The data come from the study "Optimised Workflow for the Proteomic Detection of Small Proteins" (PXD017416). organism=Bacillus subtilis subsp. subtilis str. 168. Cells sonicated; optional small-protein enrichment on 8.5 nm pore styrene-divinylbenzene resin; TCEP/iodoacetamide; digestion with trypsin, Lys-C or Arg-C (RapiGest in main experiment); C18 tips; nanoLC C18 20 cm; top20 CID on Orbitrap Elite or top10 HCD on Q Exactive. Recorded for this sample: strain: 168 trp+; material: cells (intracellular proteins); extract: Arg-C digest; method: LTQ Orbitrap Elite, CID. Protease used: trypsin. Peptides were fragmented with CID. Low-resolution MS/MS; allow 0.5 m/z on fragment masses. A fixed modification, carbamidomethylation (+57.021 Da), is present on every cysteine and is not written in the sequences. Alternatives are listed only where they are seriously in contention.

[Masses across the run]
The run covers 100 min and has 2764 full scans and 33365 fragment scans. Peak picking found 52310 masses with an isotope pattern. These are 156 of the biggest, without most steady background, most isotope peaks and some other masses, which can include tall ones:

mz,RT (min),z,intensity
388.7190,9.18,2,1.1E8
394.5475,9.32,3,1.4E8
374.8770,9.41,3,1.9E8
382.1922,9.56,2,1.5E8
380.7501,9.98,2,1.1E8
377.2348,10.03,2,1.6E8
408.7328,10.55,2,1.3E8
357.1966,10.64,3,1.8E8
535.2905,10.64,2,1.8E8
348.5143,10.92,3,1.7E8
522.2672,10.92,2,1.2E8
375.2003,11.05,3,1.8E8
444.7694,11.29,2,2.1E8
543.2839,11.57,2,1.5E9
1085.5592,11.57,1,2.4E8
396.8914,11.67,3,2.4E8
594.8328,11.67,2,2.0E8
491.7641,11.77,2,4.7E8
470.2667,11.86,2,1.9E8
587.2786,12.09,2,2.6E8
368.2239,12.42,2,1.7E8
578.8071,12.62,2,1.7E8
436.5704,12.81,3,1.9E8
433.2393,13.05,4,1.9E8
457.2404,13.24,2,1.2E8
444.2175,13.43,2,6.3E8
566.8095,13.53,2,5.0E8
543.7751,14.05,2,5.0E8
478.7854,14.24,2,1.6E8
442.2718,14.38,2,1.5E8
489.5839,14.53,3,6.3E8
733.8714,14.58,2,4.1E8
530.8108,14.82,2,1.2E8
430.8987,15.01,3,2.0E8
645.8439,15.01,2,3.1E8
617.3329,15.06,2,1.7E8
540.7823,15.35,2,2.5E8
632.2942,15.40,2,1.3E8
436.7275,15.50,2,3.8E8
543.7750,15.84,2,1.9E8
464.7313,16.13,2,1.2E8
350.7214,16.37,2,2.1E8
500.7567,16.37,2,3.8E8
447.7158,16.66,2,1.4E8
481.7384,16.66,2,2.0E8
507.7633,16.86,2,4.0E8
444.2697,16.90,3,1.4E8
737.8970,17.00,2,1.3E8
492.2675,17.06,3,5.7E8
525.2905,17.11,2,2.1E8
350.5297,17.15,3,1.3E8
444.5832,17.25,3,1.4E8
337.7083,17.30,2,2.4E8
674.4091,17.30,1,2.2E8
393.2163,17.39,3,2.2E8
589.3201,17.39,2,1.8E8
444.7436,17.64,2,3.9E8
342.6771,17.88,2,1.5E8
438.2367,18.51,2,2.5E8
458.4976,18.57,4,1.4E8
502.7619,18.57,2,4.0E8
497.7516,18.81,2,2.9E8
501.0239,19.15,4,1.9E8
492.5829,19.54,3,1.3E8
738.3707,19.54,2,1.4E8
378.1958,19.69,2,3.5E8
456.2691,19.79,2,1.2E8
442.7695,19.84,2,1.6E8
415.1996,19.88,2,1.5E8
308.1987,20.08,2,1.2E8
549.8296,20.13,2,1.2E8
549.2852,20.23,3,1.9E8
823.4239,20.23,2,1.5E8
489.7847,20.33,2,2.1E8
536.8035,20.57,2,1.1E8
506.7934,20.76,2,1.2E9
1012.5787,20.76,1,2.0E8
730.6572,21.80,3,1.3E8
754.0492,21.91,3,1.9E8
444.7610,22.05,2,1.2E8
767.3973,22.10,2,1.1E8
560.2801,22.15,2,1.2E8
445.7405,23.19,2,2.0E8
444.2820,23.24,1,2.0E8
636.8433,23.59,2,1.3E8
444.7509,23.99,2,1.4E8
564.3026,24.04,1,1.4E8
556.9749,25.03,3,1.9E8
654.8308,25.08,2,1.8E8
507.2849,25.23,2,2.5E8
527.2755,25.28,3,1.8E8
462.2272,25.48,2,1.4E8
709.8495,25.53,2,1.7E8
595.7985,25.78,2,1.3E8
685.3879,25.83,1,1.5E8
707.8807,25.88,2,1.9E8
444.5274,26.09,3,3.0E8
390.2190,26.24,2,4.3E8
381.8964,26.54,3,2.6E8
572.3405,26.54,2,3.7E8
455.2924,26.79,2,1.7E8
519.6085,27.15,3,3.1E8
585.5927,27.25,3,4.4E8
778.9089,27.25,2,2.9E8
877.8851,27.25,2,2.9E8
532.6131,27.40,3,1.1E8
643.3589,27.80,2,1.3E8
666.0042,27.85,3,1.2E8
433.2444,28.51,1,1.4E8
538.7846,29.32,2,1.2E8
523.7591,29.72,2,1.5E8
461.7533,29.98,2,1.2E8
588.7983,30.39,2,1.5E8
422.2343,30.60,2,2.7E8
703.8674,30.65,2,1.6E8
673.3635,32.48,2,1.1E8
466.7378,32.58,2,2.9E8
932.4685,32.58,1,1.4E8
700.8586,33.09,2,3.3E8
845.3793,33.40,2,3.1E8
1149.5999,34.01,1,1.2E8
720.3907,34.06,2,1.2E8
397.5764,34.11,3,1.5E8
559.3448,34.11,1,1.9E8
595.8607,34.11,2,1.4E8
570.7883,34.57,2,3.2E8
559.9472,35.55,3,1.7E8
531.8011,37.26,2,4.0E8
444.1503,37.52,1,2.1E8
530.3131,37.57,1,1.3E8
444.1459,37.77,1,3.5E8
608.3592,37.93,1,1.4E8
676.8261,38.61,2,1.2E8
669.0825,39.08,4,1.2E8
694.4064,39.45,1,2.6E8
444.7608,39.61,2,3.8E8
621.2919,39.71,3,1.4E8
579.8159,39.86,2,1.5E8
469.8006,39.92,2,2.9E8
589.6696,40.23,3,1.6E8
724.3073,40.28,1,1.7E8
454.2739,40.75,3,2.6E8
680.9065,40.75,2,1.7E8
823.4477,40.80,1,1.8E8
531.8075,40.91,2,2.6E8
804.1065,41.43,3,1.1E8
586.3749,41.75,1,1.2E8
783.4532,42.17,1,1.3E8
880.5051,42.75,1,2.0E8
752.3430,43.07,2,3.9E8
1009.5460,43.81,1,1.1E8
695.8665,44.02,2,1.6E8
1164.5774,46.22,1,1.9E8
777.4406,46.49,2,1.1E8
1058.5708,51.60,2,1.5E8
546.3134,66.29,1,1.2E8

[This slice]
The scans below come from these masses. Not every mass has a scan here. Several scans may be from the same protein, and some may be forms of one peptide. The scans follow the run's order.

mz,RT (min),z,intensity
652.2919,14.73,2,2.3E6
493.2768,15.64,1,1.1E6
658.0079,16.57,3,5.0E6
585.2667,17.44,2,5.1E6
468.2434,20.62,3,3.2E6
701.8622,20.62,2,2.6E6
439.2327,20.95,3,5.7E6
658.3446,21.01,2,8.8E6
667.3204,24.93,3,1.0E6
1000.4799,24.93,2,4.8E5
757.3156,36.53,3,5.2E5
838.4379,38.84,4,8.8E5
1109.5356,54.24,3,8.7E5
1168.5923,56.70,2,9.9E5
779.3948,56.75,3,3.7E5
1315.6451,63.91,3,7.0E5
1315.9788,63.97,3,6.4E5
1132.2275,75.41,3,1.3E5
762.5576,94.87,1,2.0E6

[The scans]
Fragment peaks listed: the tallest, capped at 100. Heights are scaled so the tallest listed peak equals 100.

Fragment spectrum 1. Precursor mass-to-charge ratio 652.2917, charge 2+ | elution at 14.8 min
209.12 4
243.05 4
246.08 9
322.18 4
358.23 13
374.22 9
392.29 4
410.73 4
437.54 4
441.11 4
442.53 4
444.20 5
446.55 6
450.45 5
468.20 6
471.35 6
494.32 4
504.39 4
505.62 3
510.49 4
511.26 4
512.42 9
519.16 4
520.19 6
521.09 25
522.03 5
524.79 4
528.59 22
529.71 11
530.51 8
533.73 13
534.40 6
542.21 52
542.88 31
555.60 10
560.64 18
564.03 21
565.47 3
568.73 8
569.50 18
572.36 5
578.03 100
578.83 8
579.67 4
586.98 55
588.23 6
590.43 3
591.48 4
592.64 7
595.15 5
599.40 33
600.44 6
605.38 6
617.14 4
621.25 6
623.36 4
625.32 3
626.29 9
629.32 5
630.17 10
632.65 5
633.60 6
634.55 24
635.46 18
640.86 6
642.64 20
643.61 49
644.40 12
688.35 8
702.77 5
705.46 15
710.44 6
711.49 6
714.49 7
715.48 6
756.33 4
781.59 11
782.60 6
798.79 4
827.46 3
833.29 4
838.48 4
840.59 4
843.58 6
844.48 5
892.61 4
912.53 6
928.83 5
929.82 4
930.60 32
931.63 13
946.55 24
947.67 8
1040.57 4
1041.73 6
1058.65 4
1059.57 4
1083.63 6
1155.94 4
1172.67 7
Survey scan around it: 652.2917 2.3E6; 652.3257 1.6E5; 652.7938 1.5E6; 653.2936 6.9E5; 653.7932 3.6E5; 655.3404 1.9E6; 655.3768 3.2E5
What each peak is: none made
Peptide: no peptide assigned

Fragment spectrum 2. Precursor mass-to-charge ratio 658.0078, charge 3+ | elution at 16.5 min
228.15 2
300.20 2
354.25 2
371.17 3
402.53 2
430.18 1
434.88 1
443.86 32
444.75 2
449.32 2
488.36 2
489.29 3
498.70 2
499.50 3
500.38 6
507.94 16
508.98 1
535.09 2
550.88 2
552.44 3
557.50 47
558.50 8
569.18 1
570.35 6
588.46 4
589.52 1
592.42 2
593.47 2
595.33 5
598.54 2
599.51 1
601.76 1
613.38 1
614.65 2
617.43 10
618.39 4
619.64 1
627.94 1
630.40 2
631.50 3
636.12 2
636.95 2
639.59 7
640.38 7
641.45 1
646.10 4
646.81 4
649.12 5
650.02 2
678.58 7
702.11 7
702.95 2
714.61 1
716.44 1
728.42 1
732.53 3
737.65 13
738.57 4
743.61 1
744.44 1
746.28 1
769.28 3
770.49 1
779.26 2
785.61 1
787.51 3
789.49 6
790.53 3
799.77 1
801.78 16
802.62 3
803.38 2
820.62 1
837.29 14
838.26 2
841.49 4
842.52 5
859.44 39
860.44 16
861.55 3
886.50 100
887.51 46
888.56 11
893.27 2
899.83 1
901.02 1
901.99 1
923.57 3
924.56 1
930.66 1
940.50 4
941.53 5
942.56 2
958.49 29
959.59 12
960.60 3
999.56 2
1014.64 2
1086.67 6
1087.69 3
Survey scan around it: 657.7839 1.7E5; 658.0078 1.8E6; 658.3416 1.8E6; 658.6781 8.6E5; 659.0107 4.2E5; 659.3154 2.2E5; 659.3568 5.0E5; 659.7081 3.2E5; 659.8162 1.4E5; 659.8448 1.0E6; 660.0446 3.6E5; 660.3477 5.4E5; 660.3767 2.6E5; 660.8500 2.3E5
What each peak is: 371.17 b_4 | 443.86 y_8 2+ | 488.36 y_4 | 507.94 y_9 2+ | 557.50 y_10 2+ | 570.35 b_6 | 617.43 y_5 | 618.39 y_5 iso1 | 640.38 b_7-NH3 | 641.45 b_7-NH3 iso1 | 702.11 y_13 2+ | 732.53 y_6 | 737.65 y_14 2+ | 789.49 y_7 | 801.78 y_15 2+ | 837.29 y_16 2+ | 859.44 b_9 | 860.44 b_9 iso1 | 886.50 y_8 | 887.51 y_8 iso1 | 940.50 b_10-H2O | 958.49 b_10 | 959.59 b_10 iso1 | 1086.67 b_11 | 1087.69 b_11 iso1
Peptide: GNQAKASSDVKPGDELTVR (0.99)
Source protein: RQC P-site tRNA stabilizing factor (rqcP, P37557)

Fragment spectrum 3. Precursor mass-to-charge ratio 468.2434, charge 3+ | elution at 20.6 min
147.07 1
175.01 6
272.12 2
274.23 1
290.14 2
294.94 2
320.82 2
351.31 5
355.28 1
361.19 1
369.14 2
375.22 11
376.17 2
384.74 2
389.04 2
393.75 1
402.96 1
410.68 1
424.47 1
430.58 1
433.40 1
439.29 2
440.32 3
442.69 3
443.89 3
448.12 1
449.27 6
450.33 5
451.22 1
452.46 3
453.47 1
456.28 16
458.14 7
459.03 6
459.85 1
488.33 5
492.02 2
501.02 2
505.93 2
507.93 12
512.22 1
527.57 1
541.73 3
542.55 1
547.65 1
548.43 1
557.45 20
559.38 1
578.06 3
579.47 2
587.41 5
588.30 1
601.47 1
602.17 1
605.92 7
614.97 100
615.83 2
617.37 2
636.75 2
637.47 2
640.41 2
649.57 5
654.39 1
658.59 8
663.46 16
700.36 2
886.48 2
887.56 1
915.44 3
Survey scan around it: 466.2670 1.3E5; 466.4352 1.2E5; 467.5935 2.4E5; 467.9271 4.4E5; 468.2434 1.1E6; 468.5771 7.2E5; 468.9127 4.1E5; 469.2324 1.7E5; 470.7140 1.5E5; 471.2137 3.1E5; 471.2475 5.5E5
Relative to scan 2, this peptide measures about 569.29 Da lighter. Recurring here: that scan's y_4, y_8, y_8 2+, y_9 2+ and y_10 2+.
What each peak is: 272.12 b_3-H2O | 375.22 y_3 | 376.17 y_3 iso1 | 443.89 y_8 2+ | 449.27 b_9-H2O 2+ | 458.14 b_9 2+ | 488.33 y_4 | 507.93 y_9 2+ | 557.45 y_10 2+ | 614.97 y_11 2+ or b_12 2+ | 658.59 y_12 2+ | 886.48 y_8 | 887.56 y_8 iso1 | 915.44 b_9
Peptide: SSDVKPGDELTVR (0.99)
Source protein: RQC P-site tRNA stabilizing factor (rqcP, P37557)

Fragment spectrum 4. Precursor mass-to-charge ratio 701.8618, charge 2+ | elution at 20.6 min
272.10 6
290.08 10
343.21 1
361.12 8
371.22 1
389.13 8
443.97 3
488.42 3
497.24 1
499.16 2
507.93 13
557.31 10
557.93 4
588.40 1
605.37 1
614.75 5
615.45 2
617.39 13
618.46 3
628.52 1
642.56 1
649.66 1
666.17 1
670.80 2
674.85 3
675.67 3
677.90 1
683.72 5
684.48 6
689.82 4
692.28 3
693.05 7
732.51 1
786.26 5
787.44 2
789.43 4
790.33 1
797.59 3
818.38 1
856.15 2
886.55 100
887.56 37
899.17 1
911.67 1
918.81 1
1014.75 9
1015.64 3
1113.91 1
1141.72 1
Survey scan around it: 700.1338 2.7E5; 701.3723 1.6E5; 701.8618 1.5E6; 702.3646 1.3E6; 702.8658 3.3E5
The same neutral mass as scan 3, at another charge and at about the same time. The peaks in common include that scan's y_4, y_8, y_8 2+, y_9 2+ and y_10 2+.
What each peak is: 272.10 b_3-H2O | 290.08 b_3 | 361.12 a_4 | 389.13 b_4 | 443.97 y_8 2+ | 488.42 y_4 | 507.93 y_9 2+ | 557.31 y_10 2+ | 617.39 y_5 | 618.46 y_5 iso1 | 693.05 precursor-H2O 2+ | 786.26 b_8 | 787.44 b_8 iso1 | 789.43 y_7 | 790.33 y_7 iso1 | 886.55 y_8 | 887.56 y_8 iso1 | 1014.75 y_9 | 1015.64 y_9 iso1
Peptide: SSDVKPGDELTVR (0.99)
Source protein: RQC P-site tRNA stabilizing factor (rqcP, P37557)

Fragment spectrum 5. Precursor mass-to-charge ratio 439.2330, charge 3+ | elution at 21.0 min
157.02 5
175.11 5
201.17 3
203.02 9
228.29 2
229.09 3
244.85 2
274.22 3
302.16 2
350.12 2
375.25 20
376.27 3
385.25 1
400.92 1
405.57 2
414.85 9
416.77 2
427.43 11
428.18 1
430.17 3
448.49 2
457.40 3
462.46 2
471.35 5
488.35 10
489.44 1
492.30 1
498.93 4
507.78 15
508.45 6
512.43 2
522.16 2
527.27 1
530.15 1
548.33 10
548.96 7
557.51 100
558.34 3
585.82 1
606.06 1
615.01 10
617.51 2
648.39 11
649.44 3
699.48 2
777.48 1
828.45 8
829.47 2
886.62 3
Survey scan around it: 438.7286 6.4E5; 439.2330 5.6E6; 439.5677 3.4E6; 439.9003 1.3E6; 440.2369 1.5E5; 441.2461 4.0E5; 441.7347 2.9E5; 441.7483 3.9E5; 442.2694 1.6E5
Against scan 3, this peptide measures about 87.03 Da lighter. Recurring here: that scan's y_3, y_4, y_8, y_9 2+ and y_10 2+. Shifted by that mass, divided by the ion's charge: that scan's b_9 to 828.45 (b_8 here), b_9 2+ to 414.85 (b_8 2+ here), y_12 2+ to 615.01 (y_11 2+ here).
What each peak is: 203.02 b_2 | 244.85 y_4 2+ | 274.22 y_2 | 302.16 b_3 | 375.25 y_3 | 376.27 y_3 iso1 | 414.85 b_8 2+ | 430.17 b_4 | 488.35 y_4 | 489.44 y_4 iso1 | 498.93 y_9-H2O 2+ | 507.78 y_9 2+ | 527.27 b_5 | 548.33 y_10-H2O 2+ | 557.51 y_10 2+ | 615.01 y_11 2+ | 617.51 y_5 | 828.45 b_8 | 829.47 b_8 iso1 | 886.62 y_8
Peptide: SDVKPGDELTVR (0.99)
Source protein: RQC P-site tRNA stabilizing factor (rqcP, P37557)

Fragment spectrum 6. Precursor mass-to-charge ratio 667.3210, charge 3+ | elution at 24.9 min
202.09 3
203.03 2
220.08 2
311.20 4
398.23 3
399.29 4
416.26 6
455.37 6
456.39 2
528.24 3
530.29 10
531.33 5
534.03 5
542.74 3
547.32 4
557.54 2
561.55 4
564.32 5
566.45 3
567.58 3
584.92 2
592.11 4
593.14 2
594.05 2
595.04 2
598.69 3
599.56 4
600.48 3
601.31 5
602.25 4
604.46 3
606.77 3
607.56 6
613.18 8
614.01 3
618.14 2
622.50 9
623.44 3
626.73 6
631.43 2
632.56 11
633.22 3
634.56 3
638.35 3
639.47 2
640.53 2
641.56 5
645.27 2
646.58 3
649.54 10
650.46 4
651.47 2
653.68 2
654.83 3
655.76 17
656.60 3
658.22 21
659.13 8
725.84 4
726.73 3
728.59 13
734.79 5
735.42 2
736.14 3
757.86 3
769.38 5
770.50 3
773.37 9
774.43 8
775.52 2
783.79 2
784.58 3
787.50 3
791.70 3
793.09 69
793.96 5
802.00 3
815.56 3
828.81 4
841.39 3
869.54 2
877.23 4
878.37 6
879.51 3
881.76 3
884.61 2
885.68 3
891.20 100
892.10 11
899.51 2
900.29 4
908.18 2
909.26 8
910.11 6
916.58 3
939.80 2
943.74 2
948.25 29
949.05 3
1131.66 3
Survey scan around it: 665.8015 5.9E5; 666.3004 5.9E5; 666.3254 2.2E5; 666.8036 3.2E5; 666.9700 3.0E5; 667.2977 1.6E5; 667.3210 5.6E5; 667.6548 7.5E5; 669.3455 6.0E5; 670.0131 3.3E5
What each peak is: 220.08 y_2 | 416.26 y_4 | 530.29 b_5 | 601.31 b_6 | 632.56 b_18 3+ | 658.22 y_6 | 659.13 y_6 iso1 | 728.59 b_14 2+ | 793.09 b_15 2+ | 891.20 b_17 2+ | 948.25 b_18 2+
Peptide: KAKDSAADEPAEELEPVNS (0.99)
Source protein: DNA-binding transcriptional repressor ScoC (hpr, P11065)

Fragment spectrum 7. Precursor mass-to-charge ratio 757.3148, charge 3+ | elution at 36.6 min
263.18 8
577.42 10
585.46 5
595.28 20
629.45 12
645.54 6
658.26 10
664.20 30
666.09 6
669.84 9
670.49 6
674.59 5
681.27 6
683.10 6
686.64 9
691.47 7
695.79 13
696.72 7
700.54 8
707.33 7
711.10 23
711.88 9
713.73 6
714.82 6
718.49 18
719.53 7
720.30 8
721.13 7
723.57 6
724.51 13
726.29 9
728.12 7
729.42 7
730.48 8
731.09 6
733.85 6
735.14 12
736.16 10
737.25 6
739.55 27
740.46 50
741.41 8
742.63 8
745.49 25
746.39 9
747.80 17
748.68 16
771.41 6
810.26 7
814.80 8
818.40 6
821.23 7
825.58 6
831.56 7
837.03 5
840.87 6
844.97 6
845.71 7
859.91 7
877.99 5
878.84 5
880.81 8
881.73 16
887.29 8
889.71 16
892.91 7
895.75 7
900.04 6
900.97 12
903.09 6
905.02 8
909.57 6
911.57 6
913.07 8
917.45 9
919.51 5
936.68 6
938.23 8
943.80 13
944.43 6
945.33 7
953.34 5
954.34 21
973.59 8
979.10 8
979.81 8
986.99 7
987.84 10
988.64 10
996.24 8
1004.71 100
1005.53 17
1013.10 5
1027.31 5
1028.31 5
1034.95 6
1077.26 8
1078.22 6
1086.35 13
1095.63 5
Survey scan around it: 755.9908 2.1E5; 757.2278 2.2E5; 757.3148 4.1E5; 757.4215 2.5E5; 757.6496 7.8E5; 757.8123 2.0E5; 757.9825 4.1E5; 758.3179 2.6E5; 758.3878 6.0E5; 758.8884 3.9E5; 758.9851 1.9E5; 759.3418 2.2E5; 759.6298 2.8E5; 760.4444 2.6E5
What each peak is: 263.18 b_2 | 711.10 y_11 2+ | 724.51 y_17 3+ | 735.14 b_6 | 889.71 y_14 2+ | 954.34 y_15 2+ | 973.59 b_16-H2O 2+ | 1004.71 y_16 2+ | 1086.35 y_17 2+
Peptide: VYTEQNDMGHWDVCDICK (0.75)
Source protein: Uncharacterized protein (yzzN, A0A2K4Z9K2), if the peptide is right

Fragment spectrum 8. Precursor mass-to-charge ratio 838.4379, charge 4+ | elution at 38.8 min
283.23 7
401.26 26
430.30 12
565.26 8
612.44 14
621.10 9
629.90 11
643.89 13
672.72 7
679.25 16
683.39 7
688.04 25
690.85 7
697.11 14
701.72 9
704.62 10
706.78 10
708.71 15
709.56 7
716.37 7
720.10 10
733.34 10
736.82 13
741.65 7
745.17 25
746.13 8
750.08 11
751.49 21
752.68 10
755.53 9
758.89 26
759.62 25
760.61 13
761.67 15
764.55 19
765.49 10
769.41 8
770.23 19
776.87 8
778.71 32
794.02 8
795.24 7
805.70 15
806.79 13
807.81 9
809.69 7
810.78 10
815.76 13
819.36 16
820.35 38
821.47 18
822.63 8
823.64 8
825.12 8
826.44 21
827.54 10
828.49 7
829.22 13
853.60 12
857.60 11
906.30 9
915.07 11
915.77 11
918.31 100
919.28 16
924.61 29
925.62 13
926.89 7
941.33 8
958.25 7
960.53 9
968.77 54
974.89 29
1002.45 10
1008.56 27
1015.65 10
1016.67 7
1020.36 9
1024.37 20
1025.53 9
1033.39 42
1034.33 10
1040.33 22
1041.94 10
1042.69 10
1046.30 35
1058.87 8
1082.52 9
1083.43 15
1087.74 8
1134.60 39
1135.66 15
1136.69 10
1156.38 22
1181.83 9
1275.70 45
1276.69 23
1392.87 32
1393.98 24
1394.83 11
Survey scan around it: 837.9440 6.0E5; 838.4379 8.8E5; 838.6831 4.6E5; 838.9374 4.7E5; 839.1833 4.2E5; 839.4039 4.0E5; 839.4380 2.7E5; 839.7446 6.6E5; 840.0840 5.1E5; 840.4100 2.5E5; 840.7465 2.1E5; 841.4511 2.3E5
What each peak is: 430.30 b_4 | 643.89 b_12 2+ | 758.89 b_14 2+ | 853.60 y_7 or b_8-NH3 | 915.07 b_17 2+ | 918.31 y_16 2+ | 924.61 y_8 or b_9-NH3 | 968.77 y_17 2+ | 1020.36 b_19 2+ | 1033.39 y_18 2+ | 1046.30 y_28 3+ | 1082.52 y_19 2+ | 1156.38 y_20 2+
Peptide: SKITPNTKAVFVETPTNPLMQEADIEHIAR (0.99)
Source protein: Cystathionine gamma-synthase/O-acetylhomoserine (thiol)-lyase (metI, O31631)

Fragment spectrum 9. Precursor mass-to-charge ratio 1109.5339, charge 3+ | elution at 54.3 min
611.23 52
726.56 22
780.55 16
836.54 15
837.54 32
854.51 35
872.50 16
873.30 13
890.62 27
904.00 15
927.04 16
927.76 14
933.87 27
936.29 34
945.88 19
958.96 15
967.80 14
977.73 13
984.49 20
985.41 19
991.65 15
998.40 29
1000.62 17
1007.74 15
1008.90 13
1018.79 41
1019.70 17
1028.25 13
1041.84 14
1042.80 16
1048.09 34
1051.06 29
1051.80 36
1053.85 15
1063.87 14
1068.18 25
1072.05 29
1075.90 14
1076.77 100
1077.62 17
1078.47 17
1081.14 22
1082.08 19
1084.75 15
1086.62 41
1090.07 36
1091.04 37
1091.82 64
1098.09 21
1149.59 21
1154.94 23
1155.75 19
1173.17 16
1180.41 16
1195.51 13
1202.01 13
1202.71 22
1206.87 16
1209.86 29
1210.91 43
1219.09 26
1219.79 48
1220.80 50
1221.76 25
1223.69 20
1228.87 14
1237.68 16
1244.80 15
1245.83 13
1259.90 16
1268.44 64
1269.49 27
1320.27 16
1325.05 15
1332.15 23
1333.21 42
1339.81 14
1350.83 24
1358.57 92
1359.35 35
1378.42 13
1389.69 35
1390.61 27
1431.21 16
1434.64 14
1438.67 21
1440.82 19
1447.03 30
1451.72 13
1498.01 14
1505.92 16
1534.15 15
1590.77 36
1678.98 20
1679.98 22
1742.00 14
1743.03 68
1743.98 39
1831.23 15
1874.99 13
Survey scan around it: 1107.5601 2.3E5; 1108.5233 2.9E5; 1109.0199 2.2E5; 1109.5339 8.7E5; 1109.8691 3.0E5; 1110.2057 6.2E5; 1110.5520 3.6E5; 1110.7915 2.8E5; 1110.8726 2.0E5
What each peak is: 611.23 y_4 | 726.56 y_5 | 836.54 y_6-H2O | 854.51 y_6 | 890.62 b_8 | 967.80 y_7 | 1018.79 b_9 | 1019.70 b_9 iso1 | 1202.71 b_11 | 1210.91 y_9 | 1339.81 y_10 | 1447.03 y_24 2+ | 1590.77 b_27 2+ | 1874.99 b_17
Peptide: LASYLDKVQALEEANNDLEN(+0.98)KIQDWYDK (0.40); LASYLDKVQALEEANN(+0.98)DLENKIQDWYDK (0.25); LASYLDKVQALEEAN(+0.98)NDLENKIQDWYDK (0.25); LASYLDKVQALEEANNDLENKIQ(+0.98)DWYDK (0.05)
Positional isomers that this scan does not fully resolve.
Source protein: Keratin, type I cytoskeletal 9 (KRT9, P35527, Homo sapiens) (or a close relative), a common contaminant

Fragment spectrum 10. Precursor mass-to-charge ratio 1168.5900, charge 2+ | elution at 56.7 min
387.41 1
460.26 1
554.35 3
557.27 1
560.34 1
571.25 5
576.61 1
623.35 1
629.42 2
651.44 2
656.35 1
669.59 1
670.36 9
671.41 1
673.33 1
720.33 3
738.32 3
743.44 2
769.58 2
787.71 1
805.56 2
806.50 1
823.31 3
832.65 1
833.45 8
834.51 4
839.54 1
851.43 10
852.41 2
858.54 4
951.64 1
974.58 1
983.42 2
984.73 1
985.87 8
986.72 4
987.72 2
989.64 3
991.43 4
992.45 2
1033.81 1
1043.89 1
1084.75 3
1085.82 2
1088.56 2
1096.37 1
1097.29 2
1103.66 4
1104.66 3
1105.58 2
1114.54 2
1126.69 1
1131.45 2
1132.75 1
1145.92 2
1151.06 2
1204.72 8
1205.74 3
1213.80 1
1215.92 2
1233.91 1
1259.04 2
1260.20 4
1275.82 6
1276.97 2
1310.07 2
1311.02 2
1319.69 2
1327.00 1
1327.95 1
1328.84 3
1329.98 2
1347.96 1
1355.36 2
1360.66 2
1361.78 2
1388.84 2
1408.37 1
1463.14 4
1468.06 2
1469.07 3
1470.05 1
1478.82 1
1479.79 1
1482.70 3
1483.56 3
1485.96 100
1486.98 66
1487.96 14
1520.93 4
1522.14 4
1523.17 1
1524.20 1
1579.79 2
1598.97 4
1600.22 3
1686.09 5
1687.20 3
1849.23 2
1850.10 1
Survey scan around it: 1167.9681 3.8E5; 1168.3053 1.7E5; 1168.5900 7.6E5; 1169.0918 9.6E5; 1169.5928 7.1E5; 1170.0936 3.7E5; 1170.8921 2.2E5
What each peak is: 629.42 y_5 | 651.44 b_5 | 720.33 b_6-H2O | 738.32 b_6 | 833.45 b_7-H2O | 834.51 b_7-H2O iso1 | 851.43 b_7 | 852.41 b_7 iso1 | 858.54 y_8 | 989.64 y_9 | 1103.66 y_10 | 1114.54 b_10-H2O | 1204.72 y_11 | 1275.82 y_12 | 1276.97 y_12 iso1 | 1485.96 y_14 | 1486.98 y_14 iso1 | 1598.97 y_15 | 1686.09 y_16 | 1687.20 y_16 iso1
Peptide: LCDVYSIPLATNMGTAEILVR (0.99)
Source protein: Methylglyoxal synthase (mgsA, P42980)

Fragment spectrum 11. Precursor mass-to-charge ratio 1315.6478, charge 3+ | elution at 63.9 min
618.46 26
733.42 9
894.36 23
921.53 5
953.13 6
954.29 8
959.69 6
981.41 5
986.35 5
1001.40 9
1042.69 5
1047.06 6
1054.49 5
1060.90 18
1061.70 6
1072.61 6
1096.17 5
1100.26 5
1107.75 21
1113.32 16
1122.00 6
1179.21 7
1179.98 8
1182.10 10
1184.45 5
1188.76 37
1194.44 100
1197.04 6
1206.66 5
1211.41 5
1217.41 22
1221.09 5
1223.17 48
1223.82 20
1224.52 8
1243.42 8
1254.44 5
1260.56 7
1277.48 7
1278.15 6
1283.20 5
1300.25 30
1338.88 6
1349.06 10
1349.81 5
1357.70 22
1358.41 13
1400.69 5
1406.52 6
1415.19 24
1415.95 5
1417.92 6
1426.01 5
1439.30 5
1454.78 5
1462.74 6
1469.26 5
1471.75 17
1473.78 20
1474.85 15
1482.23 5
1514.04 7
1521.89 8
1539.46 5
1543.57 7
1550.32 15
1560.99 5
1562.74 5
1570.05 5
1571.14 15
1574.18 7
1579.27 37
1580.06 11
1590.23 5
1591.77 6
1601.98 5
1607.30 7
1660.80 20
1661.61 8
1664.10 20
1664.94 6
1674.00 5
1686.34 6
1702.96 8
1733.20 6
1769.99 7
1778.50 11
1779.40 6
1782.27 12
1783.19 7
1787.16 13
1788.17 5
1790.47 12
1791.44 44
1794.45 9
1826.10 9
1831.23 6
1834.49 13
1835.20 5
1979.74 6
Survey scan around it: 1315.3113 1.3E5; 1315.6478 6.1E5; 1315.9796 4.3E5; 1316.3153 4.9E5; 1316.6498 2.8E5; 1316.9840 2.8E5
What each peak is: 618.46 y_5 | 733.42 y_6 | 959.69 y_8 | 1001.40 y_18 2+ | 1042.69 y_9-H2O | 1060.90 y_9 | 1061.70 y_9 iso1 | 1107.75 y_29 3+ | 1113.32 y_20-H2O 2+ | 1188.76 y_10 | 1194.44 y_31 3+ | 1300.25 y_23 2+ | 1349.06 y_24-H2O 2+ | 1357.70 y_24 2+ | 1415.19 y_25 2+ | 1417.92 y_12 | 1471.75 y_26 2+ | 1550.32 b_27 2+ | 1579.27 y_28 2+ | 1660.80 y_29 2+ | 1702.96 b_14 | 1778.50 b_31 2+ | 1782.27 y_31-H2O 2+ | 1834.49 y_32 2+
Peptide: NYSPYYNTIDDLKDQIVDLTVGNN(+0.98)KTLLDIDNTR (0.65); NYSPYYNTIDDLKDQIVDLTVGN(+0.98)NKTLLDIDNTR (0.20); NYSPYYNTIDDLKDQ(+0.98)IVDLTVGNNKTLLDIDNTR (0.05)
Positional isomers that this scan does not fully resolve.
Source protein: Keratin, type I cytoskeletal 9 (KRT9, P35527, Homo sapiens) (or a close relative), a common contaminant

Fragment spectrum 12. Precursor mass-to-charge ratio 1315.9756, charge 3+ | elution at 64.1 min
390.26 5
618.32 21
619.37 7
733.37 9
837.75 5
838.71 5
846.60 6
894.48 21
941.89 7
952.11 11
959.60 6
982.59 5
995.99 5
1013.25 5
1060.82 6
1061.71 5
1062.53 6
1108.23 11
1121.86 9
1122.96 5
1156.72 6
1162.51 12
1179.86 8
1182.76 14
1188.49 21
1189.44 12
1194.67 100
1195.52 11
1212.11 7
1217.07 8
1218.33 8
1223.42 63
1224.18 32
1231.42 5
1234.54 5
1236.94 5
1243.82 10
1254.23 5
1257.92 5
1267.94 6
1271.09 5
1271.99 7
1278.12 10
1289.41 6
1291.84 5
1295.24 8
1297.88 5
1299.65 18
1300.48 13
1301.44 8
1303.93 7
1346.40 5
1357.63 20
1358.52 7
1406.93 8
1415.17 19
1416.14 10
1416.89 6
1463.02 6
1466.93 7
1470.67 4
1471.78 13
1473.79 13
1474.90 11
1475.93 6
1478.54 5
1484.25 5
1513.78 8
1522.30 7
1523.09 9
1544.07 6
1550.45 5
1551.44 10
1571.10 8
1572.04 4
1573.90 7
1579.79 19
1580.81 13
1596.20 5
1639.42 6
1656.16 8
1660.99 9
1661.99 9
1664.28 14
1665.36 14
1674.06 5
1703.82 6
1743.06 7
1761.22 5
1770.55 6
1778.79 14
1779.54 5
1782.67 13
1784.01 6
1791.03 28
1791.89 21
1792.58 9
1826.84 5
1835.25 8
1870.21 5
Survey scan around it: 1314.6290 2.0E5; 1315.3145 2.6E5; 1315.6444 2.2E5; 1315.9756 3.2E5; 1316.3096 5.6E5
What each peak is: 390.26 y_3 | 618.32 y_5 | 619.37 y_5 iso1 | 733.37 y_6 | 846.60 y_7 | 894.48 y_16 2+ | 952.11 y_17 2+ | 959.60 y_8 | 1121.86 y_20 2+ | 1179.86 y_21 2+ | 1188.49 y_10 or y_31-H2O 3+ | 1194.67 y_31 3+ | 1223.42 y_32 3+ | 1231.42 b_10 | 1243.82 y_22 2+ | 1357.63 y_24 2+ | 1415.17 y_25 2+ | 1471.78 y_26 2+ | 1522.30 y_27 2+ | 1550.45 b_27 2+ | 1573.90 y_14 | 1579.79 y_28 2+ | 1660.99 y_29 2+ | 1664.28 b_29 2+ | 1778.79 b_31 2+ | 1791.03 y_31 2+ | 1835.25 b_32 2+
Peptide: NYSPYYNTIDDLKDQIVDLTVGNN(+0.98)KTLLDIDNTR as its M+1 isotope (0.75); NYSPYYN(+0.98)TIDDLKDQIVDLTVGNN(+0.98)KTLLDIDNTR (0.05)
Deamidation and a 13C precursor both add about 1 Da.
Source protein: Keratin, type I cytoskeletal 9 (KRT9, P35527, Homo sapiens) (or a close relative), a common contaminant, if the peptide is right

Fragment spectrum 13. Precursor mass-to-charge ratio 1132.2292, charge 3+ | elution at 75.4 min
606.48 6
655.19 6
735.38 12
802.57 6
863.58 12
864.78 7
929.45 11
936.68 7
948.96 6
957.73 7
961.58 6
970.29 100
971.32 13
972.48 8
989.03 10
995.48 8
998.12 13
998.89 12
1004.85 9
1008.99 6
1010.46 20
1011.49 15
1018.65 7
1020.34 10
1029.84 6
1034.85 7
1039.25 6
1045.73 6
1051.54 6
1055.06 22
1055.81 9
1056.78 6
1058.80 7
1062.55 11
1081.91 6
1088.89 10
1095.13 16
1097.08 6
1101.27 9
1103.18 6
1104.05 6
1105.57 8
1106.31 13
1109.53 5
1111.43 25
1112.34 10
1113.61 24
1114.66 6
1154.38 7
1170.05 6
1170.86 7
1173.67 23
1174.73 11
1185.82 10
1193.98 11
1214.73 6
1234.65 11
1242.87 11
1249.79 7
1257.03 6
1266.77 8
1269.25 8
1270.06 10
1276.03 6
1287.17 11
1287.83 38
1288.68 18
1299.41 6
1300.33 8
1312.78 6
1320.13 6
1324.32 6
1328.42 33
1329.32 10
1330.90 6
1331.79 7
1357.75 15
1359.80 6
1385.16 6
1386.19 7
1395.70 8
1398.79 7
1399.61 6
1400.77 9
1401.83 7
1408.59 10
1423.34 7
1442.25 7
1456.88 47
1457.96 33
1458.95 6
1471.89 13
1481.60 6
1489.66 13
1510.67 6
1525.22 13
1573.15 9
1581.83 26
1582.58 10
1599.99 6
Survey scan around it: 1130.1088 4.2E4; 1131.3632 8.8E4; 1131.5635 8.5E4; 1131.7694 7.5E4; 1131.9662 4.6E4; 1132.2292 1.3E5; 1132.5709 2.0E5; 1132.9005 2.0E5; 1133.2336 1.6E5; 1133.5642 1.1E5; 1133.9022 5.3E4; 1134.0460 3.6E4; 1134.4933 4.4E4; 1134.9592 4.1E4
What each peak is: 606.48 y_6 | 735.38 y_7 | 863.58 y_8 | 970.29 y_17 2+ | 998.12 b_19 2+ | 1010.46 y_9 | 1011.49 y_9 iso1 | 1055.06 b_20 2+ | 1113.61 y_30 3+ | 1173.67 y_10 | 1174.73 y_10 iso1 | 1185.82 b_11 | 1234.65 y_22 2+ | 1242.87 b_12 | 1266.77 b_23 2+ | 1287.83 y_11 | 1288.68 y_11 iso1 | 1330.90 b_24 2+ | 1357.75 b_13 | 1398.79 y_25 2+ | 1400.77 y_12 | 1401.83 y_12 iso1 | 1456.88 b_14 | 1457.96 b_14 iso1 | 1471.89 y_13 | 1489.66 b_27 2+ | 1525.22 b_28 2+ | 1599.99 y_14
Peptide: GLESIVSKLEEGDVPLEQAINYFQEGMALSK (0.99)
Source protein: Exodeoxyribonuclease 7 small subunit (xseB, P54522)

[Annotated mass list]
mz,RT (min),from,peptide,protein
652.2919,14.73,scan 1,unknown,-
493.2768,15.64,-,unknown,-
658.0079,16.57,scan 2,GNQAKASSDVKPGDELTVR,rqcP
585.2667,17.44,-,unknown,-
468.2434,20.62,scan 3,SSDVKPGDELTVR,rqcP
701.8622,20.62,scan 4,SSDVKPGDELTVR,rqcP
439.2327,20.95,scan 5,SDVKPGDELTVR,rqcP
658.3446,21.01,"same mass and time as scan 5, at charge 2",SDVKPGDELTVR,rqcP
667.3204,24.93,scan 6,KAKDSAADEPAEELEPVNS,hpr
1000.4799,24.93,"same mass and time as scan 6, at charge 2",KAKDSAADEPAEELEPVNS,hpr
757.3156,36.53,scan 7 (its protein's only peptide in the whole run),VYTEQNDMGHWDVCDICK (uncertain),"yzzN, if the peptide is right (rests on one peptide)"
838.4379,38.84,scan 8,SKITPNTKAVFVETPTNPLMQEADIEHIAR,metI
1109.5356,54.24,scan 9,LASYLDKVQALEEANNDLEN(+0.98)KIQDWYDK (site uncertain),"KRT9 of Homo sapiens (or a close relative), a contaminant"
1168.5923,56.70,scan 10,LCDVYSIPLATNMGTAEILVR,mgsA
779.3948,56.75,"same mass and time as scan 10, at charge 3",LCDVYSIPLATNMGTAEILVR,mgsA
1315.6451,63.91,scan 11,NYSPYYNTIDDLKDQIVDLTVGNN(+0.98)KTLLDIDNTR (site uncertain),"KRT9 of Homo sapiens (or a close relative), a contaminant"
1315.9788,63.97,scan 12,NYSPYYNTIDDLKDQIVDLTVGNN(+0.98)KTLLDIDNTR as its M+1 isotope (uncertain),"KRT9 of Homo sapiens (or a close relative), a contaminant, if the peptide is right"
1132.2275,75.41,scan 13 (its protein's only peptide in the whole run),GLESIVSKLEEGDVPLEQAINYFQEGMALSK,xseB (rests on one peptide)
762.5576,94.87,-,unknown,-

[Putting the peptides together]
- Scans 2, 3, 4 and 5: 3 peptides of RQC P-site tRNA stabilizing factor (rqcP, P37557). These scans cover residues 32-50 of its 86 residues.
- Scans 9 and 11: 2 peptides of Keratin, type I cytoskeletal 9 (KRT9, P35527, Homo sapiens), a common contaminant. These scans cover residues 164-191 and 200-233 of its 623 residues. Scan 12 may belong here too.